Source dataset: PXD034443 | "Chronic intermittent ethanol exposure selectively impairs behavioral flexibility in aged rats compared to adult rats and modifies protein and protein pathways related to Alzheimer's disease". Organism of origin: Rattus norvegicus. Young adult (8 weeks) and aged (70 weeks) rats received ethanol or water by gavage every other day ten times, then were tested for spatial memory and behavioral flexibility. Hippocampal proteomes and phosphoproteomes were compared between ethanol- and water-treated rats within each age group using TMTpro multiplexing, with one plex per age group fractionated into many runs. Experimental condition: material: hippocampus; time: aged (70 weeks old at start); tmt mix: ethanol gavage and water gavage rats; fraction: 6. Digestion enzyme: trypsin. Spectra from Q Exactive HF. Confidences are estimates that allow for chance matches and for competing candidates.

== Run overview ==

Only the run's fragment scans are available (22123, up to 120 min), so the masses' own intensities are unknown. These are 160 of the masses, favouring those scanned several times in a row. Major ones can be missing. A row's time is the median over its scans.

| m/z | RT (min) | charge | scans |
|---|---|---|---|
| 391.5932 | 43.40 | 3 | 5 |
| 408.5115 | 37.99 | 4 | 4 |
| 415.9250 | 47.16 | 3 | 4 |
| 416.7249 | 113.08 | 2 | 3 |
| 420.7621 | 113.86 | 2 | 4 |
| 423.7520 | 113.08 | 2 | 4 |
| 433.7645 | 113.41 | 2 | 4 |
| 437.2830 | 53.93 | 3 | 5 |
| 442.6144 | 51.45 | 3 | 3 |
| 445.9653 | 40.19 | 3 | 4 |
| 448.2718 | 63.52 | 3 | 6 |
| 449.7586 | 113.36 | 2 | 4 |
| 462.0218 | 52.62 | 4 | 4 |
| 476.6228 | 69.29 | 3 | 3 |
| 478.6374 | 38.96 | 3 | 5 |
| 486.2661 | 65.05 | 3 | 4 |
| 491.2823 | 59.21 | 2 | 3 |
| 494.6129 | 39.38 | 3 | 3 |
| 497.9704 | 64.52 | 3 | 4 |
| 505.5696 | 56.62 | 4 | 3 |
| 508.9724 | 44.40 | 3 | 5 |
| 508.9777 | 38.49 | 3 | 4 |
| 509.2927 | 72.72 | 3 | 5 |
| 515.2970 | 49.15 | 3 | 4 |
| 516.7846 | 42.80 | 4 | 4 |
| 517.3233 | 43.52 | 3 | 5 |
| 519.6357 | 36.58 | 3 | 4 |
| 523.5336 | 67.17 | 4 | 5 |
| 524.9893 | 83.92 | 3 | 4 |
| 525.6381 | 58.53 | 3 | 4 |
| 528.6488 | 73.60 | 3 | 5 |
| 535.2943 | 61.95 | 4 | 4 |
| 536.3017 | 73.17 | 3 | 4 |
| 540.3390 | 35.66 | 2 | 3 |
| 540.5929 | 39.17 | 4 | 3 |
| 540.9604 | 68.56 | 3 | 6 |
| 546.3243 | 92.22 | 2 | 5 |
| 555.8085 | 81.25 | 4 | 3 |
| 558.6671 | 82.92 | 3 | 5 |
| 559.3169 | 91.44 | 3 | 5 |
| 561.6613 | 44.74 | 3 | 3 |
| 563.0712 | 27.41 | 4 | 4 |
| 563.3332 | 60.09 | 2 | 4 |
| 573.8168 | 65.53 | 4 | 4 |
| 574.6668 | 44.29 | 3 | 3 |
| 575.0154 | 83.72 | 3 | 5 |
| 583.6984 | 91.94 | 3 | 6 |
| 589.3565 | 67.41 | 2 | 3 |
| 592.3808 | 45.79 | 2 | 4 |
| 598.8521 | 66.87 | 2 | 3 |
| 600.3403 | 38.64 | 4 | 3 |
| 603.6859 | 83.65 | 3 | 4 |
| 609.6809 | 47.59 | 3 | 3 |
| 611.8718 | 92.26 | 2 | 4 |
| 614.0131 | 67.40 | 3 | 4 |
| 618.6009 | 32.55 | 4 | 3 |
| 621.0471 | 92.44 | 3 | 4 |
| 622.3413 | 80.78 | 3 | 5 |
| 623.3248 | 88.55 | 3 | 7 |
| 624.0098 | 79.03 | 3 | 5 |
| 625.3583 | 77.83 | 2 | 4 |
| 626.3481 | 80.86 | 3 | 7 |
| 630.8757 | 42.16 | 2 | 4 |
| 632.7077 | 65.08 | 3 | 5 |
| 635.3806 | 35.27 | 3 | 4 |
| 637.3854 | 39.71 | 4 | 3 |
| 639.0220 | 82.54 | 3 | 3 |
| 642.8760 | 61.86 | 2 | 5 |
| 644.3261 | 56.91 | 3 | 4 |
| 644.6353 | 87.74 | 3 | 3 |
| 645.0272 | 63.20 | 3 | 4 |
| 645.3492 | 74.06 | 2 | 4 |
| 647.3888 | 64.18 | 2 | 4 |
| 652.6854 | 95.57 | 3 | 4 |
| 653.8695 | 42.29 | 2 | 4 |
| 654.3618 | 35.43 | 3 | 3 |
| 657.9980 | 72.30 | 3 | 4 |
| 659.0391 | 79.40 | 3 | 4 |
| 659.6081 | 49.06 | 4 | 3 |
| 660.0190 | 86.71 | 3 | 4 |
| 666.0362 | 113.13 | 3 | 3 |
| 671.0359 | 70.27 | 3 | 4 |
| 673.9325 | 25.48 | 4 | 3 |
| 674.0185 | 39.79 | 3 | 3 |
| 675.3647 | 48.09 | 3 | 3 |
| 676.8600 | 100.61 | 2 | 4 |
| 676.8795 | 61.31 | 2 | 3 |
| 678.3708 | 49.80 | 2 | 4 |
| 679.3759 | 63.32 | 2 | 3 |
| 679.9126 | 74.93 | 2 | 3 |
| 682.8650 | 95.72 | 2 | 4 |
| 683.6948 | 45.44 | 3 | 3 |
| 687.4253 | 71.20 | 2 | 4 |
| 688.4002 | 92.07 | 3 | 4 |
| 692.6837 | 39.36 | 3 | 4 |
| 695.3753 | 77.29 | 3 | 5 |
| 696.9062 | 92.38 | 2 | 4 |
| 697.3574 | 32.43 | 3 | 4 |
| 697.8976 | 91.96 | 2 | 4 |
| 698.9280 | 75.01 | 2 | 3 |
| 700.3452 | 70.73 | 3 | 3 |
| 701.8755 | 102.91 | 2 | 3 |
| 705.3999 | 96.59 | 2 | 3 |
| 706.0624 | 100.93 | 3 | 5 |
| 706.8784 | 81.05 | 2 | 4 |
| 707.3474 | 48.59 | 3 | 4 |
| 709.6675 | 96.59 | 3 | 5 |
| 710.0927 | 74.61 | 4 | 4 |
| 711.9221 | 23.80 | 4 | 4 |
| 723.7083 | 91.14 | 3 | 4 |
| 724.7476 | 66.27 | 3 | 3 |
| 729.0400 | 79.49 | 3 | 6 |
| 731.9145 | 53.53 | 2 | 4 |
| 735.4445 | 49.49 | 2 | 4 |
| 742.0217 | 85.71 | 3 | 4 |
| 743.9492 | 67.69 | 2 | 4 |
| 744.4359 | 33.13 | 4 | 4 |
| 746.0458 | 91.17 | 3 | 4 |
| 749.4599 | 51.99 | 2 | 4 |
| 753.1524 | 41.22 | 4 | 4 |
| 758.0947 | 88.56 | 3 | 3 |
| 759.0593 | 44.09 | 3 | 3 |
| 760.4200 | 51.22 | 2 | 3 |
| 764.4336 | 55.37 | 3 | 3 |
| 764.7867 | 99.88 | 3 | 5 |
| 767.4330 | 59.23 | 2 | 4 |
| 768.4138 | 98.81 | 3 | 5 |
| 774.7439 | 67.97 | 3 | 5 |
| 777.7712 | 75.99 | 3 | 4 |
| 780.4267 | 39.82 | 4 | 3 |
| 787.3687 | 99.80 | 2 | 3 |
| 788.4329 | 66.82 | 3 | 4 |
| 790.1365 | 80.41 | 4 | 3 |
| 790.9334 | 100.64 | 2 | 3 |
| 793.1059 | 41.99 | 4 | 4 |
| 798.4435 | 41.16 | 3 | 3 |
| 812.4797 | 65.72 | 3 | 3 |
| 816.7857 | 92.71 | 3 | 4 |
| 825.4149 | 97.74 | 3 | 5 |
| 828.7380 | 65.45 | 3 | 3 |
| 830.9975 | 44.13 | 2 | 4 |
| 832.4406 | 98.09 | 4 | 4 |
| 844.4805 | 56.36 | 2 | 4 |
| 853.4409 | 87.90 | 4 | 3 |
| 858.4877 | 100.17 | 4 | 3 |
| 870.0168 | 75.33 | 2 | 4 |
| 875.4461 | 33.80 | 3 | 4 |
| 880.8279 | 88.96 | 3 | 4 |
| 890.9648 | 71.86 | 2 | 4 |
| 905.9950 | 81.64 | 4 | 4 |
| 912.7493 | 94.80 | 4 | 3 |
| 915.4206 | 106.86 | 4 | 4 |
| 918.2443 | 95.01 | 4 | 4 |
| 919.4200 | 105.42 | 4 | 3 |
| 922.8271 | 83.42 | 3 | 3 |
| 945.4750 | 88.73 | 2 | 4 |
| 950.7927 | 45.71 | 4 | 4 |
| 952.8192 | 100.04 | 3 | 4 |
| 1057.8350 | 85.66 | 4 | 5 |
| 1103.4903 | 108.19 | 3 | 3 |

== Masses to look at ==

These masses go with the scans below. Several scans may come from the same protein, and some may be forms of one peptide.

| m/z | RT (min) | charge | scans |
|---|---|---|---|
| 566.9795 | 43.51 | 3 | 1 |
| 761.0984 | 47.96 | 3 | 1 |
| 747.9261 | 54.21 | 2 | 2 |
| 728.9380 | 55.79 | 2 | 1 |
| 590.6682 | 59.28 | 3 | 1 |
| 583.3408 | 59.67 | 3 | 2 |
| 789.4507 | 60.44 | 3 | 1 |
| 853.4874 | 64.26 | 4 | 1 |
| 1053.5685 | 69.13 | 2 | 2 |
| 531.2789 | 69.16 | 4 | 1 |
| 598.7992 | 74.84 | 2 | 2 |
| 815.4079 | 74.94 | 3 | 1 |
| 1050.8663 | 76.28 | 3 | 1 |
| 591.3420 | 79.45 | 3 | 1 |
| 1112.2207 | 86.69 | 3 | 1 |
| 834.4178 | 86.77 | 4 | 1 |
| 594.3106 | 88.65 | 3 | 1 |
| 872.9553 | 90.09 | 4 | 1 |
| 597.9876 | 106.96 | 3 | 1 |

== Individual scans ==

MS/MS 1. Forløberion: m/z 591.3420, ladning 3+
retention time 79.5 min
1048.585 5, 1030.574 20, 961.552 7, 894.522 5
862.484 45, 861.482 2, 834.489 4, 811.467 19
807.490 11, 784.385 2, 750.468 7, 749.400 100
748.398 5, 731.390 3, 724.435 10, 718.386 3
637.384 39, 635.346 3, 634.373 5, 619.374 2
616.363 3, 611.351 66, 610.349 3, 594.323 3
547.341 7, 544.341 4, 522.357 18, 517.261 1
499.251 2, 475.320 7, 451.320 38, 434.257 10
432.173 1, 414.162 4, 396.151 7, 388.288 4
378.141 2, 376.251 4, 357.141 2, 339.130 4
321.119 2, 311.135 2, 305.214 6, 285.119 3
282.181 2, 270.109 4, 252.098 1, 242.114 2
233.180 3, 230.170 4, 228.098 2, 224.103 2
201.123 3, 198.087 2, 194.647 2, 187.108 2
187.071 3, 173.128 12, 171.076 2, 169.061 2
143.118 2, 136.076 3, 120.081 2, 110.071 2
Matched peaks: 749.400 (b4+); 611.351 (y2+); 862.484 (b5+); 451.320 (y1+); 1030.574 (b7-H2O+); 811.467 (y4+); 173.128 (int LS-CO); 434.257 (b1+); 724.435 (y3+); 547.341 (b2+); 961.552 (b6+); 305.214 (whole tag); 1048.585 (b7+); 634.373 (b3+); 834.489 (a5+); 201.123 (int LS); 616.363 (b3-H2O+); 594.323 (y2-NH3+); 731.390 (b4-H2O+); 187.108 (int VS)
Proposed sequence: [+304.2071]-ELSDLVSIC[+57.0215]K[+304.2071] - 99%
From: Inactive phospholipase C-like protein 1 (Plcl1, Q62688)

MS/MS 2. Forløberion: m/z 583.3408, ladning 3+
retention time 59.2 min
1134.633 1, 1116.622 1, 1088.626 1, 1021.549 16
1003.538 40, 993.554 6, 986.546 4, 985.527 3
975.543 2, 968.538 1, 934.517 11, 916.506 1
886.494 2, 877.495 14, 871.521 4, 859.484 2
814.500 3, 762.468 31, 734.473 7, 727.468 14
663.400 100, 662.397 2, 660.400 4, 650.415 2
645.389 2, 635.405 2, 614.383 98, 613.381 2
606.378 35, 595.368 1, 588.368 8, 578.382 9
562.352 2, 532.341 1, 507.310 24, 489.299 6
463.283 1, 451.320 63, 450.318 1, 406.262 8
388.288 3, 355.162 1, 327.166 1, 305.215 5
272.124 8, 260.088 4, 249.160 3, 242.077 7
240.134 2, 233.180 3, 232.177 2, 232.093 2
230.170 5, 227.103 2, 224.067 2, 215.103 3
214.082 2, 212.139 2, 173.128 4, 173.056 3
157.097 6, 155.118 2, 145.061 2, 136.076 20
Matched peaks: 663.400 (b4+); 614.383 (y2+); 451.320 (y1+); 1003.538 (b8-H2O+); 606.378 (b3+); 762.468 (b5+); 507.310 (b2+); 136.076 (Imm-Y); 1021.549 (b8+); 877.495 (b6+); 727.468 (y3+); 934.517 (b7+); 578.382 (a3+); 588.368 (b3-H2O+); 272.124 (int GVD); 406.262 (b1+); 242.077 (int DGS-H2O); 734.473 (a5+); 489.299 (b2-H2O+); 157.097 (int VG); 993.554 (a8+); 305.215 (whole tag); 986.546 (y6+); 871.521 (y5+); 260.088 (int DGS); 814.500 (y4+); 215.103 (int VD); 173.056 (int DG); 645.389 (b4-H2O+); 145.061 (int GS); 859.484 (b6-H2O+); 635.405 (a4+); 1116.622 (b9-H2O+); 916.506 (b7-H2O+); 1134.633 (b9+); 968.538 (y6-H2O+)
Proposed sequence: [+304.2071]-TTVGVDGSLYK[+304.2071] - 99%
From: Hexokinase-1 (Hk1, P05708)

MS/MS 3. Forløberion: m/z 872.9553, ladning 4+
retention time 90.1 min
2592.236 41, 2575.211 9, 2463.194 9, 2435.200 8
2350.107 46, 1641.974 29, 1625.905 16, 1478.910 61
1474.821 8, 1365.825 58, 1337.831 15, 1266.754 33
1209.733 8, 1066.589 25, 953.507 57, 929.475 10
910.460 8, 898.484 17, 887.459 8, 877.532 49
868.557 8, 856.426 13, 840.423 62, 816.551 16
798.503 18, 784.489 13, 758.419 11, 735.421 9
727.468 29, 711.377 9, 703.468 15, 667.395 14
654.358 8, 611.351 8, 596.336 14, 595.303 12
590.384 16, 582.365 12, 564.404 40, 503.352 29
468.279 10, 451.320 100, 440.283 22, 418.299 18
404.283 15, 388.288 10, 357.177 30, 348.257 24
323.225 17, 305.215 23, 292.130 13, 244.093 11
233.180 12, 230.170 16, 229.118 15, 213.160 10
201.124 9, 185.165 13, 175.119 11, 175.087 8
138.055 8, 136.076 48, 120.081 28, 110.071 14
Matched peaks: 451.320 (y1+); 840.423 (b4+); 953.507 (b5+); 136.076 (Imm-Y); 2350.107 (b16+); 2592.236 (b18+); 564.404 (y2+); 357.177 (int NIE); 727.468 (y3+); 1066.589 (b6+); 305.215 (whole tag); 440.283 (a1+); 798.503 (y4+); 468.279 (b1+); 2463.194 (b17+); 711.377 (b3+); 2575.211 (b18-NH3+); 2435.200 (a17+); 654.358 (b2+)
Proposed sequence: [+304.2071]-YWGEIISQQYNYDRDNIEVAYLK[+304.2071] - 99%
From: Insulin-degrading enzyme (Ide, P35559)

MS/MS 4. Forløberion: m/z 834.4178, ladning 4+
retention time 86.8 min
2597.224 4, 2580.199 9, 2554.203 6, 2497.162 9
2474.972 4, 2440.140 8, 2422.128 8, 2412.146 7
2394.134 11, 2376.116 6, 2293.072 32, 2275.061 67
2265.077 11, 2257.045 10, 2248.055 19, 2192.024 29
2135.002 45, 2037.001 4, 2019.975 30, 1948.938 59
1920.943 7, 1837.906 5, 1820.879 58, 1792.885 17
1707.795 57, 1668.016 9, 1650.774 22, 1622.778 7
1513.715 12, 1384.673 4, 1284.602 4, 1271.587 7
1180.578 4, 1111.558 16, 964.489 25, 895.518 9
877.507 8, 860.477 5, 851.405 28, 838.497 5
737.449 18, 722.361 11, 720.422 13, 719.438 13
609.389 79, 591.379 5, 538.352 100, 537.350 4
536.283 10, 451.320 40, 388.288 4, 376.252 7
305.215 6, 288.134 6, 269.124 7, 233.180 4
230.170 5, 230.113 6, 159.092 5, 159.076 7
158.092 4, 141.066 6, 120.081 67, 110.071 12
Matched peaks: 538.352 (y2+); 609.389 (y3+); 120.081 (Imm-F); 2275.061 (b17-H2O+); 1948.938 (b13+); 1820.879 (b12+); 1707.795 (b11+); 2135.002 (b15+); 451.320 (y1+); 2293.072 (b17+); 2019.975 (b14+); 2192.024 (b16+); 851.405 (b4+); 964.489 (b5+); 1650.774 (b10+); 737.449 (y4+); 1792.885 (a12+); 1111.558 (b6+); 720.422 (y4-NH3+); 719.438 (y4-H2O+); 1513.715 (b9+); 110.071 (Imm-H); 2265.077 (a17+); 722.361 (b3+); 536.283 (b2+); 2497.162 (b19+); 895.518 (y6+); 2580.199 (b20-H2O+); 2440.140 (b18+); 2422.128 (b18-H2O+); 877.507 (y6-H2O+); 1920.943 (a13+); 1271.587 (b7+); 2412.146 (a18+); 1622.778 (a10+); 376.252 (b1+); 159.076 (int GT); 230.113 (int TQ); 141.066 (int GT-H2O); 305.215 (whole tag); 838.497 (y5+); 159.092 (Imm-W); 591.379 (y3-H2O+); 1384.673 (b8+)
Proposed sequence: [+304.2071]-AC[+57.0215]WELFC[+57.0215]LEHGIQADGTFGTQASK[+304.2071] - 99%
From: Tubulin alpha-8 chain (Tuba8, Q6AY56)

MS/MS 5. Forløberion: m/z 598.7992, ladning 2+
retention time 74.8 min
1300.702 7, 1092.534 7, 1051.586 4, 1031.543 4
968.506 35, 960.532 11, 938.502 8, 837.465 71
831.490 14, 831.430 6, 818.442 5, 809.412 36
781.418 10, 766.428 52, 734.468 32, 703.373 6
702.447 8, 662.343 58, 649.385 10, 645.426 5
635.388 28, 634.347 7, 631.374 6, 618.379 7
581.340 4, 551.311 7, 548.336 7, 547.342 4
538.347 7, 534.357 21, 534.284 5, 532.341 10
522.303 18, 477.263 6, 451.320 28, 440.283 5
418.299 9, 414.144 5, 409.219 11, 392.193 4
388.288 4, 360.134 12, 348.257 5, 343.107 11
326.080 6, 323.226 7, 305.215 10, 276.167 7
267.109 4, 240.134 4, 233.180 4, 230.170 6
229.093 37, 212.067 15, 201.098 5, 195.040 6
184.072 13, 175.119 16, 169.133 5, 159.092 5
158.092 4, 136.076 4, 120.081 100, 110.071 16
Matched peaks: 120.081 (Imm-F); 837.465 (y7+); 766.428 (y6+); 229.093 (b2+); 968.506 (y8+); 635.388 (y5+); 522.303 (y4+); 175.119 (y1+); 212.067 (b2-NH3+); 360.134 (b3+); 343.107 (b3-NH3+); 409.219 (y3+); 414.144 (b4-NH3+); 201.098 (a2+); 392.193 (y3-NH3+); 158.092 (y1-NH3+)
Proposed sequence: NNMAMLLSFR - 99%
From: Inactive phospholipase C-like protein 1 (Plcl1, Q62688)

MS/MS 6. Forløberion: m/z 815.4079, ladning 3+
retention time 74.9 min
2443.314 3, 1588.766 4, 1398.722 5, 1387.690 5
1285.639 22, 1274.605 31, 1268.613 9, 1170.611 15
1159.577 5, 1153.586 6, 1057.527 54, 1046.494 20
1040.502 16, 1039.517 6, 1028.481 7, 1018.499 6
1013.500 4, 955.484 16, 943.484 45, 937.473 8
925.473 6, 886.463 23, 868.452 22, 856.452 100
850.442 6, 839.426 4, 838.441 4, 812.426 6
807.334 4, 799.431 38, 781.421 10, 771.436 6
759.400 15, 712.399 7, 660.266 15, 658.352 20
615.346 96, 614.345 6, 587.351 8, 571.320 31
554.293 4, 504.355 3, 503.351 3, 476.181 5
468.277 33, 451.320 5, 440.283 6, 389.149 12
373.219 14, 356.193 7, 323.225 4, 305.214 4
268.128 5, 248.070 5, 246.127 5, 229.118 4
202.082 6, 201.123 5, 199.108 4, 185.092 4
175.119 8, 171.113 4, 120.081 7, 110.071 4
Matched peaks: 856.452 (y8+); 615.346 (b2+); 1057.527 (y10+); 943.484 (y9+); 799.431 (b4+); 468.277 (b1+); 1274.605 (b8+); 571.320 (y5+); 886.463 (b5+); 1285.639 (y12+); 868.452 (b5-H2O+); 1046.494 (b6+); 658.352 (y6+); 1040.502 (y10-NH3+); 1170.611 (y11+); 660.266 (int PSSC[+57.0215]LD); 759.400 (y7+); 373.219 (y3+); 389.149 (int C[+57.0215]LD); 781.421 (b4-H2O+); 1268.613 (y12-NH3+); 587.351 (a2+); 175.119 (y1+); 712.399 (b3+); 1028.481 (b6-H2O+); 356.193 (y3-NH3+); 120.081 (Imm-F); 771.436 (a4+); 1018.499 (a6+); 925.473 (y9-H2O+); 1039.517 (y10-H2O+); 202.082 (int NS); 1153.586 (y11-NH3+); 440.283 (a1+); 1159.577 (b7+); 201.123 (int LD-CO); 248.070 (int SC[+57.0215]); 476.181 (int SC[+57.0215]LD); 1387.690 (b9+); 1398.722 (y13+); 185.092 (int PS); 199.108 (int PT); 305.214 (whole tag); 229.118 (int LD); 171.113 (int PT-CO); 1588.766 (b11+); 838.441 (y8-H2O+); 554.293 (y5-NH3+); 839.426 (y8-NH3+)
Proposed sequence: [+304.2071]-YFPSSC[+57.0215]LDLNSPTSPTPTR - 99%
From: Cyclin-dependent kinase-like 5 (Cdkl5, A0ABK0LP10)

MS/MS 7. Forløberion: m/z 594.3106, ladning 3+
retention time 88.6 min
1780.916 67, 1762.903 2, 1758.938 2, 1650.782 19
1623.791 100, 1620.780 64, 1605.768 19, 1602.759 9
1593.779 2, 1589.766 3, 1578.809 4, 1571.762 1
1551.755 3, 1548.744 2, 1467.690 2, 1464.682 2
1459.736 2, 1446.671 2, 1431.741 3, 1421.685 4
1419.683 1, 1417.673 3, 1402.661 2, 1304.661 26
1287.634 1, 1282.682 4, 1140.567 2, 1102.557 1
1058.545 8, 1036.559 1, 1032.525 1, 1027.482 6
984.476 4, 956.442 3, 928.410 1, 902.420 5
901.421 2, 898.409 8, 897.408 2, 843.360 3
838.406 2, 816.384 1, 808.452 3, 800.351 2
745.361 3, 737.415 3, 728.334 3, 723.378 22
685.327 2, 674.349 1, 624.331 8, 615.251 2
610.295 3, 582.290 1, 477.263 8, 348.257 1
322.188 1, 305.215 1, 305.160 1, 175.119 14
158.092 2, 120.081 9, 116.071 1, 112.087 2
Matched peaks: 1780.916 (prec+); 1304.661 (y12+); 723.378 (y7+); 175.119 (y1+); 120.081 (Imm-F); 624.331 (b3+); 1058.545 (b7+); 477.263 (b2+); 1027.482 (y10-NH3+); 843.360 (y8-NH3+); 610.295 (y6+); 737.415 (b4+); 956.442 (y9-NH3+); 808.452 (b5+); 1431.741 (a12+); 158.092 (y1-NH3+); 1459.736 (b12+); 1402.661 (y13-NH3+); 112.087 (Imm-R-NH3); 1140.567 (y11-NH3+); 1287.634 (y12-NH3+); 322.188 (y2+); 305.160 (y2-NH3+); 1419.683 (y13+); 305.215 (whole tag)
Proposed sequence: [+304.2071]-GDFIALDLGGSSFR with a sodium ion in place of a proton (+21.982 Da); the site is not settled - 90%
From: Hexokinase-1 (Hk1, P05708)

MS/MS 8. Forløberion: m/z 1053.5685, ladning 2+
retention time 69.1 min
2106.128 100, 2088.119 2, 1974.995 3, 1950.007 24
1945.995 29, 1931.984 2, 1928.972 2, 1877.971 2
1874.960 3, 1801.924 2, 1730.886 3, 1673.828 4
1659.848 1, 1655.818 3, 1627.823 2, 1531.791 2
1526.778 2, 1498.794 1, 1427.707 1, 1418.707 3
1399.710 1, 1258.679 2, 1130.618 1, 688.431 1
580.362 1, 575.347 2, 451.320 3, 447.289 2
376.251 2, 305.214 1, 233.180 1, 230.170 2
Matched peaks: no assignments
Proposed sequence: unknown

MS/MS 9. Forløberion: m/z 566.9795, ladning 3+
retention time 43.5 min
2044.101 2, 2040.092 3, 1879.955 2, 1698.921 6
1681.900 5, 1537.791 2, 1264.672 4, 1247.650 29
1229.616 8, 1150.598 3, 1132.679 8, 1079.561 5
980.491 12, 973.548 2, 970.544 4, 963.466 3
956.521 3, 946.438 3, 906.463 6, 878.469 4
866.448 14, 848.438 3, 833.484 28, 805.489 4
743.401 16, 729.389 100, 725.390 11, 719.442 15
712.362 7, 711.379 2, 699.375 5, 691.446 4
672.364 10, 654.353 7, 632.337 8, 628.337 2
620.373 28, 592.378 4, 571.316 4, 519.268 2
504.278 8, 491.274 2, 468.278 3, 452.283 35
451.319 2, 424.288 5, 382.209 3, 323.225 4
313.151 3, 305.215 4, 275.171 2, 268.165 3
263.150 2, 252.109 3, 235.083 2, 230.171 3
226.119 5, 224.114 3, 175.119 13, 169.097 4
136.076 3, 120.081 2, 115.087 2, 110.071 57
Matched peaks: 729.389 (y6+); 110.071 (Imm-H); 452.283 (b1+); 1247.650 (y11+); 620.373 (b3+); 833.484 (b5+); 719.442 (b4+); 866.448 (y7+); 175.119 (y1+); 980.491 (y8+); 504.278 (y4+); 632.337 (y5+); 712.362 (y6-NH3+); 1698.921 (prec+); 1079.561 (y9+); 424.288 (a1+); 226.119 (int PQ); 970.544 (b6+); 305.215 (whole tag); 592.378 (a3+); 1264.672 (b9-H2O+); 169.097 (int PA); 691.446 (a4+); 805.489 (a5+); 848.438 (y7-H2O+); 224.114 (int NH-CO); 313.151 (int PQS); 252.109 (int NH); 268.165 (int PAV); 382.209 (int PAVN); 1150.598 (y10+); 963.466 (y8-NH3+); 711.379 (y6-H2O+); 519.268 (int PAVNH); 120.081 (Imm-F)
Proposed sequence: [+304.2071]-FPAVNHPQSLER - 99%
From: Cyclin-dependent kinase-like 5 (Cdkl5, A0ABK0LP10)

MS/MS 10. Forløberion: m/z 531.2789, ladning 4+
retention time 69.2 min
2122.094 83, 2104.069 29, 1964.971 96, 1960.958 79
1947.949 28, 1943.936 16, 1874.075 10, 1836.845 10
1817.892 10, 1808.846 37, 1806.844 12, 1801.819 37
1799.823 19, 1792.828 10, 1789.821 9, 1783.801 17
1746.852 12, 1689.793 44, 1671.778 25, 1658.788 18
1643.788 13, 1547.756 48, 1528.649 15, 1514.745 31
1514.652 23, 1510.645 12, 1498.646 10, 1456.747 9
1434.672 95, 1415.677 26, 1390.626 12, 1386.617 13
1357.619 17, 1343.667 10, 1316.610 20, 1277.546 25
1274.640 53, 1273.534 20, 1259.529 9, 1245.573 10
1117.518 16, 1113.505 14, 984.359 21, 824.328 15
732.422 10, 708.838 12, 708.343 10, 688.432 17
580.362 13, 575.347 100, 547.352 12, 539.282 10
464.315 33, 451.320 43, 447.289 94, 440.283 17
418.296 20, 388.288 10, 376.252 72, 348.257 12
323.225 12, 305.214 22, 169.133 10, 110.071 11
Matched peaks: 575.347 (b3+); 1434.672 (y11+); 447.289 (b2+); 2122.094 (prec+); 376.252 (b1+); 1274.640 (y10+); 1547.756 (y12+); 451.320 (y1+); 1671.778 (b14+); 305.214 (whole tag); 1658.788 (y13-NH3+); 688.432 (b4+); 1643.788 (a14+); 1746.852 (y14+); 348.257 (a1+); 547.352 (a3+); 708.838 (y11-H2O++)
Proposed sequence: [+304.2071]-AAQLC[+57.0215]GAGMAAVVEK[+304.2071], carrying a calcium ion in place of two protons (+37.947 Da) at an undetermined site - 40%
From: Hexokinase-1 (Hk1, P05708), if the peptide is right

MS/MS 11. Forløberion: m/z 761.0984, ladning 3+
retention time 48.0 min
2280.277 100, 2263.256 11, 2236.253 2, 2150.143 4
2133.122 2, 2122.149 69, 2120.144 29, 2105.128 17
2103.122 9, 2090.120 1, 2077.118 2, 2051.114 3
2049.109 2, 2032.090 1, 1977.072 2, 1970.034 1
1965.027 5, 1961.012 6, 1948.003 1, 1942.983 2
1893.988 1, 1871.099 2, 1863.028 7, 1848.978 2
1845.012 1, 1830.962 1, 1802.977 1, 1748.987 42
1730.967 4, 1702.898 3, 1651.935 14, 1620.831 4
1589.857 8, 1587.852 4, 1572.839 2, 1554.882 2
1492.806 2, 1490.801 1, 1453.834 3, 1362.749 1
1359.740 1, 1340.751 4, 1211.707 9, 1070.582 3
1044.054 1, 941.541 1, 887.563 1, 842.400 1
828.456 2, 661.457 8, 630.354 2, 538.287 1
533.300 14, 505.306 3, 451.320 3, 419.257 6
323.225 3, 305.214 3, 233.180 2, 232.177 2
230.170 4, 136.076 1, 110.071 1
Matched peaks: 1748.987 (y13+); 533.300 (b2+); 1651.935 (y12+); 1211.707 (y8+); 661.457 (y3+); 1863.028 (y14+); 419.257 (b1+); 1340.751 (y9+); 1730.967 (y13-H2O+); 1620.831 (b12+); 451.320 (y1+); 505.306 (a2+); 305.214 (whole tag); 1453.834 (y10+); 1070.582 (b7+); 1554.882 (y11+); 828.456 (b5+); 630.354 (b3+); 941.541 (b6+); 1845.012 (y14-H2O+); 538.287 (int PPTLE); 136.076 (Imm-Y); 1802.977 (a14+); 887.563 (y5-NH3+); 1830.962 (b14+)
Proposed sequence: [+304.2071]-NNPPTLEGSYSRPLK[+304.2071] - 99%
From: Serine/threonine-protein kinase 24 (Stk24, B0LT89)

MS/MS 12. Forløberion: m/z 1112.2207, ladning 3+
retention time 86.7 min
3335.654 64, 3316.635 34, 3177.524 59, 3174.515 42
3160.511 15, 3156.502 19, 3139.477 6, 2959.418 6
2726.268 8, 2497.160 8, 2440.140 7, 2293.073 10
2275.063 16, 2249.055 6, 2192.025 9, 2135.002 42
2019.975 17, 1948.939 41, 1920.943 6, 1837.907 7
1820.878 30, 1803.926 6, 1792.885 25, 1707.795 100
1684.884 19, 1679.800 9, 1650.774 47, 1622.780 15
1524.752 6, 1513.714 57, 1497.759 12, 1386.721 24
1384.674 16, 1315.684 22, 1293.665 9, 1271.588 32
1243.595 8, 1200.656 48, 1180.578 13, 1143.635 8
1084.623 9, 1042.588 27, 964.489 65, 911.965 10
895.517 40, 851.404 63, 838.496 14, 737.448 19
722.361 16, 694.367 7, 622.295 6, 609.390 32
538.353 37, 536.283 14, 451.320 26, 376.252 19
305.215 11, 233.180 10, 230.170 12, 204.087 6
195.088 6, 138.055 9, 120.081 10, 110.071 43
The same neutral mass as scan 4, at another charge and at about the same time. Shared peaks include scan 4's b18+, b19+, y1+, y2+, y3+, y4+, y5+ and y6+.
Matched peaks: 1707.795 (b11+); 964.489 (b5+); 851.404 (b4+); 1513.714 (b9+); 1200.656 (y9+); 1650.774 (b10+); 110.071 (Imm-H); 2135.002 (b15+); 1948.939 (b13+); 895.517 (y6+); 538.353 (y2+); 609.390 (y3+); 1271.588 (b7+); 1820.878 (b12+); 1042.588 (y7+); 451.320 (y1+); 1792.885 (a12+); 1386.721 (y11+); 1315.684 (y10+); 1684.884 (y14+); 737.448 (y4+); 376.252 (b1+); 2019.975 (b14+); 1384.674 (b8+); 722.361 (b3+); 2275.063 (b17-H2O+); 1622.780 (a10+); 536.283 (b2+); 838.496 (y5+); 1497.759 (y12-NH3+); 305.215 (whole tag); 120.081 (Imm-F); 2293.073 (b17+); 1679.800 (a11+); 2192.025 (b16+); 2726.268 (b21+); 1143.635 (y8+); 1243.595 (a7+); 2497.160 (b19+); 694.367 (a3+); 2440.140 (b18+); 1920.943 (a13+); 195.088 (int HG); 1803.926 (y15-H2O+); 2959.418 (y23+)
Proposed sequence: [+304.2071]-AC[+57.0215]WELFC[+57.0215]LEHGIQADGTFGTQASK[+304.2071] - 99%
From: Tubulin alpha-8 chain (Tuba8, Q6AY56)

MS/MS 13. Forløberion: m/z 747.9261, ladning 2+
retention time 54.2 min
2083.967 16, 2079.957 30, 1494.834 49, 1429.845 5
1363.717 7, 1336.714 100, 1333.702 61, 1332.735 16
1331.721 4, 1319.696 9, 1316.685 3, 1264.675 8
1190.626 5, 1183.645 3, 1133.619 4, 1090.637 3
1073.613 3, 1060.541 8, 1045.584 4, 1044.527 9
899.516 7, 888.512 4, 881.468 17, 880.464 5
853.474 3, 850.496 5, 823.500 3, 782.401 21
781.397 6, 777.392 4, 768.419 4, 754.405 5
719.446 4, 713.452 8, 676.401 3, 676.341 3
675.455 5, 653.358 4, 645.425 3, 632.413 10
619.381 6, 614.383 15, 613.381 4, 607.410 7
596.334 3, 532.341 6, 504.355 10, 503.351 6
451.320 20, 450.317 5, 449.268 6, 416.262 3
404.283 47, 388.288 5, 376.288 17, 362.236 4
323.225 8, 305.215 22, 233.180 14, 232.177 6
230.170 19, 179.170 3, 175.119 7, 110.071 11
Matched peaks: 305.215 (whole tag); 782.401 (b5+); 451.320 (y1+); 881.468 (b6+); 614.383 (y2+); 1044.527 (b7+); 713.452 (y3+); 899.516 (y5+); 449.268 (b2+); 754.405 (a5+); 362.236 (b1+); 1133.619 (y7+); 653.358 (b4+); 596.334 (b3+); 853.474 (a6+)
Proposed sequence: [+304.2071]-GSFGEVYK[+304.2071] - 99%
From: a variant or close relative of Serine/threonine-protein kinase 24 (Stk24, B0LT89)

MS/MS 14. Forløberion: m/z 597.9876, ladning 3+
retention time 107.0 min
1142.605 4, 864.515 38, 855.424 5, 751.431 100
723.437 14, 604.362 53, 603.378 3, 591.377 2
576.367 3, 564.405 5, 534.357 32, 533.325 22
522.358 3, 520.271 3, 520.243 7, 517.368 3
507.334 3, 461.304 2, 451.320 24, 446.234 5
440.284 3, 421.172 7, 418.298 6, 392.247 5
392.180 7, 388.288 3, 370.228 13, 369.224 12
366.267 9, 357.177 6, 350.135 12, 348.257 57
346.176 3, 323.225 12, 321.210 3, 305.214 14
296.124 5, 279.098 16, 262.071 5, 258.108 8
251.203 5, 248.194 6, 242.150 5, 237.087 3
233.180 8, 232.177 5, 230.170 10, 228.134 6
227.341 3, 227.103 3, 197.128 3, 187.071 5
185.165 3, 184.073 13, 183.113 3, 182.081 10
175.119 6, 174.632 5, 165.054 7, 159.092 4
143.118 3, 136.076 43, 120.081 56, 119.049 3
Matched peaks: 751.431 (b4+); 120.081 (Imm-F); 604.362 (b3+); 136.076 (Imm-Y); 864.515 (b5+); 533.325 (b2+); 279.098 (y2-NH3+); 723.437 (a4+); 305.214 (whole tag); 350.135 (int YDA); 182.081 (y1+); 258.108 (int DAA); 421.172 (int YDAA); 392.180 (y3-NH3+); 418.298 (b1+); 228.134 (int LN); 357.177 (int DAAV); 296.124 (y2+); 187.071 (int DA); 242.150 (int AAV); 1142.605 (b7+); 576.367 (a3+)
Proposed sequence: [+304.2071]-LDAFIYDAAVLNY - 99%
From: Glutamate receptor ionotropic, NMDA 2A (Grin2a, Q00959) (or a close relative)

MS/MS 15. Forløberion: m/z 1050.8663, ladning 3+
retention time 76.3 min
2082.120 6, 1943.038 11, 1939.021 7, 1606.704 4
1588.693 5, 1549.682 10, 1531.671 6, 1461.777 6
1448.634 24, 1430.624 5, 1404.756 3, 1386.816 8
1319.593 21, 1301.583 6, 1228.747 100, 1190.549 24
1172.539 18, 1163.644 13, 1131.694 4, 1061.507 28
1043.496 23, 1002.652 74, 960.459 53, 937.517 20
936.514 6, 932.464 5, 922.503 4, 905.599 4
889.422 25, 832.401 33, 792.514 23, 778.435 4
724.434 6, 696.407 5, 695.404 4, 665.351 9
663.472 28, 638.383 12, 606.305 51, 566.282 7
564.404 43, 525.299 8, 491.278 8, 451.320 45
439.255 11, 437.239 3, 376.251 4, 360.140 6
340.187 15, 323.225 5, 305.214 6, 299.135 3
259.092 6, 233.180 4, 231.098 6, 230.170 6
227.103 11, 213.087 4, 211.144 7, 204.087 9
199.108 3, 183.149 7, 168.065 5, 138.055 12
Matched peaks: 1228.747 (y8+); 1002.652 (y6+); 960.459 (b7+); 606.305 (b3+); 451.320 (y1+); 564.404 (y2+); 832.401 (b5+); 663.472 (y3+); 1061.507 (b8+); 889.422 (b6+); 1190.549 (b9+); 1448.634 (b11+); 792.514 (y4+); 1043.496 (b8-H2O+); 1319.593 (b10+); 1172.539 (b9-H2O+); 340.187 (int EPL); 1943.038 (y16-H2O+); 439.255 (int PLEV); 227.103 (int PE); 1549.682 (b12+); 665.351 (int PEPLEV); 491.278 (b2+); 1386.816 (y10+); 566.282 (int PEPLE); 183.149 (int PL-CO); 211.144 (int PL); 1301.583 (b10-H2O+); 305.214 (whole tag); 259.092 (int EE); 360.140 (int TEE); 1531.671 (b12-H2O+); 231.098 (int TE); 1430.624 (b11-H2O+); 932.464 (a7+); 1588.693 (b13-H2O+); 905.599 (y5+); 1606.704 (b13+); 213.087 (int DP); 1131.694 (y7+); 376.251 (b1+); 199.108 (int PE-CO); 437.239 (int PEPL)
Proposed sequence: [+304.2071]-ADDPEGATEEETGGTSAPEPLEVIK[+304.2071] - 99%
From: Kelch domain containing 4 (Klhdc4, D3ZU48)

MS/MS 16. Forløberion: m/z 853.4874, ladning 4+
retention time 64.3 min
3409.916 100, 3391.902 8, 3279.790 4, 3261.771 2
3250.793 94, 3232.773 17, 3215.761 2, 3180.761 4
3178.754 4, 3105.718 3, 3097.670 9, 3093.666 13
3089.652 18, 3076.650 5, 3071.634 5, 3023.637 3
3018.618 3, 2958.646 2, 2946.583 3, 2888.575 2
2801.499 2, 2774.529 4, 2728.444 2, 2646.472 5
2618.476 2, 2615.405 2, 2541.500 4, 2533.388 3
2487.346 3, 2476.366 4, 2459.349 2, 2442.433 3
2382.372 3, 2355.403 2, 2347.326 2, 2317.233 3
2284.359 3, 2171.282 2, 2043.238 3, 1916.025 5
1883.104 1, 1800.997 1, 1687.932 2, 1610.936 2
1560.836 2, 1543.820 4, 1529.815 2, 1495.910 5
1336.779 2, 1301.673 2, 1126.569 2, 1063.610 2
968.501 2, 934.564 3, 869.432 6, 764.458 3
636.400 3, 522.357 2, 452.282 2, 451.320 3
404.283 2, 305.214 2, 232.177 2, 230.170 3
Matched peaks: 869.432 (b5+); 1916.025 (b12+); 1495.910 (y8+); 764.458 (y4+); 934.564 (y6+); 451.320 (y1+); 636.400 (y3+); 2043.238 (y10+); 305.214 (whole tag); 522.357 (y2+); 1126.569 (b8+); 1610.936 (y9+); 2459.349 (b14-H2O+); 452.282 (b1+); 968.501 (b6+); 1063.610 (y7+); 1800.997 (b11+)
Proposed sequence: [+304.2071]-FNTSDVSAIEK[+304.2071]DK[+304.2071]EGIQNAK[+304.2071] - 90%
From: Hexokinase-1 (Hk1, P05708)

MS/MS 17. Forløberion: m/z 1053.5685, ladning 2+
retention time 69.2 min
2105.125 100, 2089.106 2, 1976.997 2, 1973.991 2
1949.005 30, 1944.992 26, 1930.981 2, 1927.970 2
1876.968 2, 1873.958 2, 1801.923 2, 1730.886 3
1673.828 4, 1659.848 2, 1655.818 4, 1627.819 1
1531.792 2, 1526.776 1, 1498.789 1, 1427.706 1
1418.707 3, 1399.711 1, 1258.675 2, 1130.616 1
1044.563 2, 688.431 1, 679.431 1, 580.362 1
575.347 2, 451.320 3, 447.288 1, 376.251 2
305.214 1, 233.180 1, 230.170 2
Matched peaks: no assignments
Proposed sequence: unassigned

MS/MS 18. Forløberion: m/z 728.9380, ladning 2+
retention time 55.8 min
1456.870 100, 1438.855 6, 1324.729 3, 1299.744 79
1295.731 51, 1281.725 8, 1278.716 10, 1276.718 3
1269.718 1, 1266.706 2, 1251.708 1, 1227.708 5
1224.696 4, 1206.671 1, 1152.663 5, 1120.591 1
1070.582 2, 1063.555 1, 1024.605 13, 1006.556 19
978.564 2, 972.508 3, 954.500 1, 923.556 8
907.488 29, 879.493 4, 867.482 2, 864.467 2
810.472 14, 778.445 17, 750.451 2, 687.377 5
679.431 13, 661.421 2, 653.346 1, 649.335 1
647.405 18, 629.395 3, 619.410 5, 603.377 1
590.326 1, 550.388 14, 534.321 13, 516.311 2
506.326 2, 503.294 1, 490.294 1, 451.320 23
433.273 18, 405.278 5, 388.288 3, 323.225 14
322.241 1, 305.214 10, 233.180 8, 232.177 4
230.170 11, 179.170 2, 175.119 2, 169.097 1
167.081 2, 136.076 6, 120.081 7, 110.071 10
Matched peaks: 1456.870 (prec+); 907.488 (b5+); 451.320 (y1+); 1006.556 (b6+); 433.273 (b1+); 647.405 (b3+); 778.445 (b4+); 810.472 (y4+); 550.388 (y2+); 679.431 (y3+); 1024.605 (y6+); 534.321 (b2+); 305.214 (whole tag); 923.556 (y5+); 405.278 (a1+); 619.410 (a3+); 879.493 (a5+); 629.395 (b3-H2O+); 978.564 (a6+); 506.326 (a2+); 750.451 (a4+); 661.421 (y3-H2O+); 516.311 (b2-H2O+)
Proposed sequence: [+304.2071]-QTLMEVK[+304.2071] - 99%
From: Hexokinase-1 (Hk1, P05708)

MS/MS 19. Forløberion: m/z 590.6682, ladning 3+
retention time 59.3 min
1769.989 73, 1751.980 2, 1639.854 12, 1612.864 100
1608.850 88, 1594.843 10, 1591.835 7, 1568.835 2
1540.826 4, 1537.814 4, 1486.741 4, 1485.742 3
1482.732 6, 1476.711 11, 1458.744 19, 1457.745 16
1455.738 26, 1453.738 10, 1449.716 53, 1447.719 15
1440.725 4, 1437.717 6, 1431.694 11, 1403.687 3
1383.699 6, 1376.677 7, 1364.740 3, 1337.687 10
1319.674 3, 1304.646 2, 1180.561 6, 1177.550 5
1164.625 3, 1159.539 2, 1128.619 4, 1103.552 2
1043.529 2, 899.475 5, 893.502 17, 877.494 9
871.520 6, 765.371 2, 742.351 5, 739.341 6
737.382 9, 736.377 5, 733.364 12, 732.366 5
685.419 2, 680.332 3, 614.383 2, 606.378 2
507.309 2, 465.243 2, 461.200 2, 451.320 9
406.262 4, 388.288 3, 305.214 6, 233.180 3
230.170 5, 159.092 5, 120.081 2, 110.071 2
Matched peaks: 1769.989 (prec+); 451.320 (y1+); 871.520 (y5+); 305.214 (whole tag); 899.475 (b6+); 406.262 (b1+); 1164.625 (y8+); 1364.740 (y10+); 1319.674 (b10+); 507.309 (b2+); 1043.529 (b8+); 606.378 (b3+); 614.383 (y2+)
Proposed sequence: [+304.2071]-TTVGVDGSLYK[+304.2071] and a sodium ion in place of a proton (+21.982 Da), position not fixed by the fragments - 40%
From: Hexokinase-1 (Hk1, P05708), if the peptide is right

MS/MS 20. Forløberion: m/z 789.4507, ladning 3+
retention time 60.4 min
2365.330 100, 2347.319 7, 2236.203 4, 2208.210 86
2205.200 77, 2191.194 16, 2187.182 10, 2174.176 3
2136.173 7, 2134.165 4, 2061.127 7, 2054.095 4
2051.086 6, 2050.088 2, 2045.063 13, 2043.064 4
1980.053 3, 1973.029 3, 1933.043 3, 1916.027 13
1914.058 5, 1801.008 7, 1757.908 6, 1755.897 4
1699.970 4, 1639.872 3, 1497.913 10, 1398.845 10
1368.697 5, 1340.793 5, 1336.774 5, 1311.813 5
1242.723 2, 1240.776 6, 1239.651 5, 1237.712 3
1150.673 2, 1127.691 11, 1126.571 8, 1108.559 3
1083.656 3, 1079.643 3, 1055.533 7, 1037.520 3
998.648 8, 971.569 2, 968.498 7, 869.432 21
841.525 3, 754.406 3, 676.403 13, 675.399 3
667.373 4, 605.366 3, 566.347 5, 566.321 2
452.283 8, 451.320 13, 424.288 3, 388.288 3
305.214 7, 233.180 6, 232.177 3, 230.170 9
Relative to scan 16, this peptide measures about 1044.59 Da lighter. The peaks in common include that scan's b1+, b5+, b6+, b8+, b11+, b12+ and y1+. Shifted by that mass: scan 16's y9+ to 566.347 (y2+ here), y10+ to 998.648 (y3+ here).
Matched peaks: 869.432 (b5+); 451.320 (y1+); 1916.027 (b12+); 1127.691 (y4+); 1398.845 (y7+); 1497.913 (y8+); 452.283 (b1+); 998.648 (y3+); 1126.571 (b8+); 305.214 (whole tag); 1801.008 (b11+); 1055.533 (b7+); 968.498 (b6+); 1240.776 (y5+); 1311.813 (y6+); 1239.651 (b9+); 1368.697 (b10+); 566.347 (y2+); 1699.970 (y10+); 667.373 (b3+); 1037.520 (b7-H2O+); 754.406 (b4+); 424.288 (a1+); 1108.559 (b8-H2O+); 566.321 (b2+)
Proposed sequence: [+304.2071]-FNTSDVSAIEK[+304.2071]DK[+304.2071] - 99%
From: Hexokinase-1 (Hk1, P05708)

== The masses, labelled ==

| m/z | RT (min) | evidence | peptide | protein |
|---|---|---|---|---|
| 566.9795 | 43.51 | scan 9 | [+304.2071]-FPAVNHPQSLER | Cdkl5 |
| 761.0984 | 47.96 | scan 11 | [+304.2071]-NNPPTLEGSYSRPLK[+304.2071] | Stk24 |
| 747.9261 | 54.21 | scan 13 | [+304.2071]-GSFGEVYK[+304.2071] | a variant or close relative of Stk24 |
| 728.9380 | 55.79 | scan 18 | [+304.2071]-QTLMEVK[+304.2071] | Hk1 |
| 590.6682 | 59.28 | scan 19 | [+304.2071]-TTVGVDGSLYK[+304.2071], carrying a sodium ion in place of a proton (+21.982 Da) at an undetermined site (only a guess) | Hk1, if the peptide is right |
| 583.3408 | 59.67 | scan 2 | [+304.2071]-TTVGVDGSLYK[+304.2071] | Hk1 |
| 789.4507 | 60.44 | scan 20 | [+304.2071]-FNTSDVSAIEK[+304.2071]DK[+304.2071] | Hk1 |
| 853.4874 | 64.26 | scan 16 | [+304.2071]-FNTSDVSAIEK[+304.2071]DK[+304.2071]EGIQNAK[+304.2071] | Hk1 |
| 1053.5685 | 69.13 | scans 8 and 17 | not assigned | - |
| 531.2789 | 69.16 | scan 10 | [+304.2071]-AAQLC[+57.0215]GAGMAAVVEK[+304.2071] + a calcium ion in place of two protons (+37.947 Da) (site open) (only a guess) | Hk1, if the peptide is right |
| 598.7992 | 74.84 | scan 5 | NNMAMLLSFR | Plcl1 |
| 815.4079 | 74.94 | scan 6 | [+304.2071]-YFPSSC[+57.0215]LDLNSPTSPTPTR | Cdkl5 |
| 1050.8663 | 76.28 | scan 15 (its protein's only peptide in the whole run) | [+304.2071]-ADDPEGATEEETGGTSAPEPLEVIK[+304.2071] | Klhdc4 (rests on one peptide) |
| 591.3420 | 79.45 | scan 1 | [+304.2071]-ELSDLVSIC[+57.0215]K[+304.2071] | Plcl1 |
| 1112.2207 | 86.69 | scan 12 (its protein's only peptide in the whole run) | [+304.2071]-AC[+57.0215]WELFC[+57.0215]LEHGIQADGTFGTQASK[+304.2071] | Tuba8 (rests on one peptide) |
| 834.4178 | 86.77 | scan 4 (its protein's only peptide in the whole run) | [+304.2071]-AC[+57.0215]WELFC[+57.0215]LEHGIQADGTFGTQASK[+304.2071] | Tuba8 (rests on one peptide) |
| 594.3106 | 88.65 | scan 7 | [+304.2071]-GDFIALDLGGSSFR with a sodium ion in place of a proton (+21.982 Da) (unlocalised) | Hk1 |
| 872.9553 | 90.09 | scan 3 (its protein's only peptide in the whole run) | [+304.2071]-YWGEIISQQYNYDRDNIEVAYLK[+304.2071] | Ide (rests on one peptide) |
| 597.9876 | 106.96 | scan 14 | [+304.2071]-LDAFIYDAAVLNY | Grin2a (or a close relative) |

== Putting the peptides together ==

- Scans 1 and 5: 2 peptides of Inactive phospholipase C-like protein 1 (Plcl1, Q62688). These scans cover residues 461-470 and 585-594 of its 1096 residues.
- Scans 2, 7, 16, 18 and 20: 5 peptides of Hexokinase-1 (Hk1, P05708). These scans cover residues 78-91, 334-353, 408-418 and 482-488 of its 918 residues. Scans 10 and 19 may belong here too.
- Scans 6 and 9: 2 peptides of Cyclin-dependent kinase-like 5 (Cdkl5, A0ABK0LP10). These scans cover residues 249-260 and 516-534 of its 1001 residues.
- Scans 11 and 13: 2 peptides of Serine/threonine-protein kinase 24 (Stk24, B0LT89) or of its close relatives.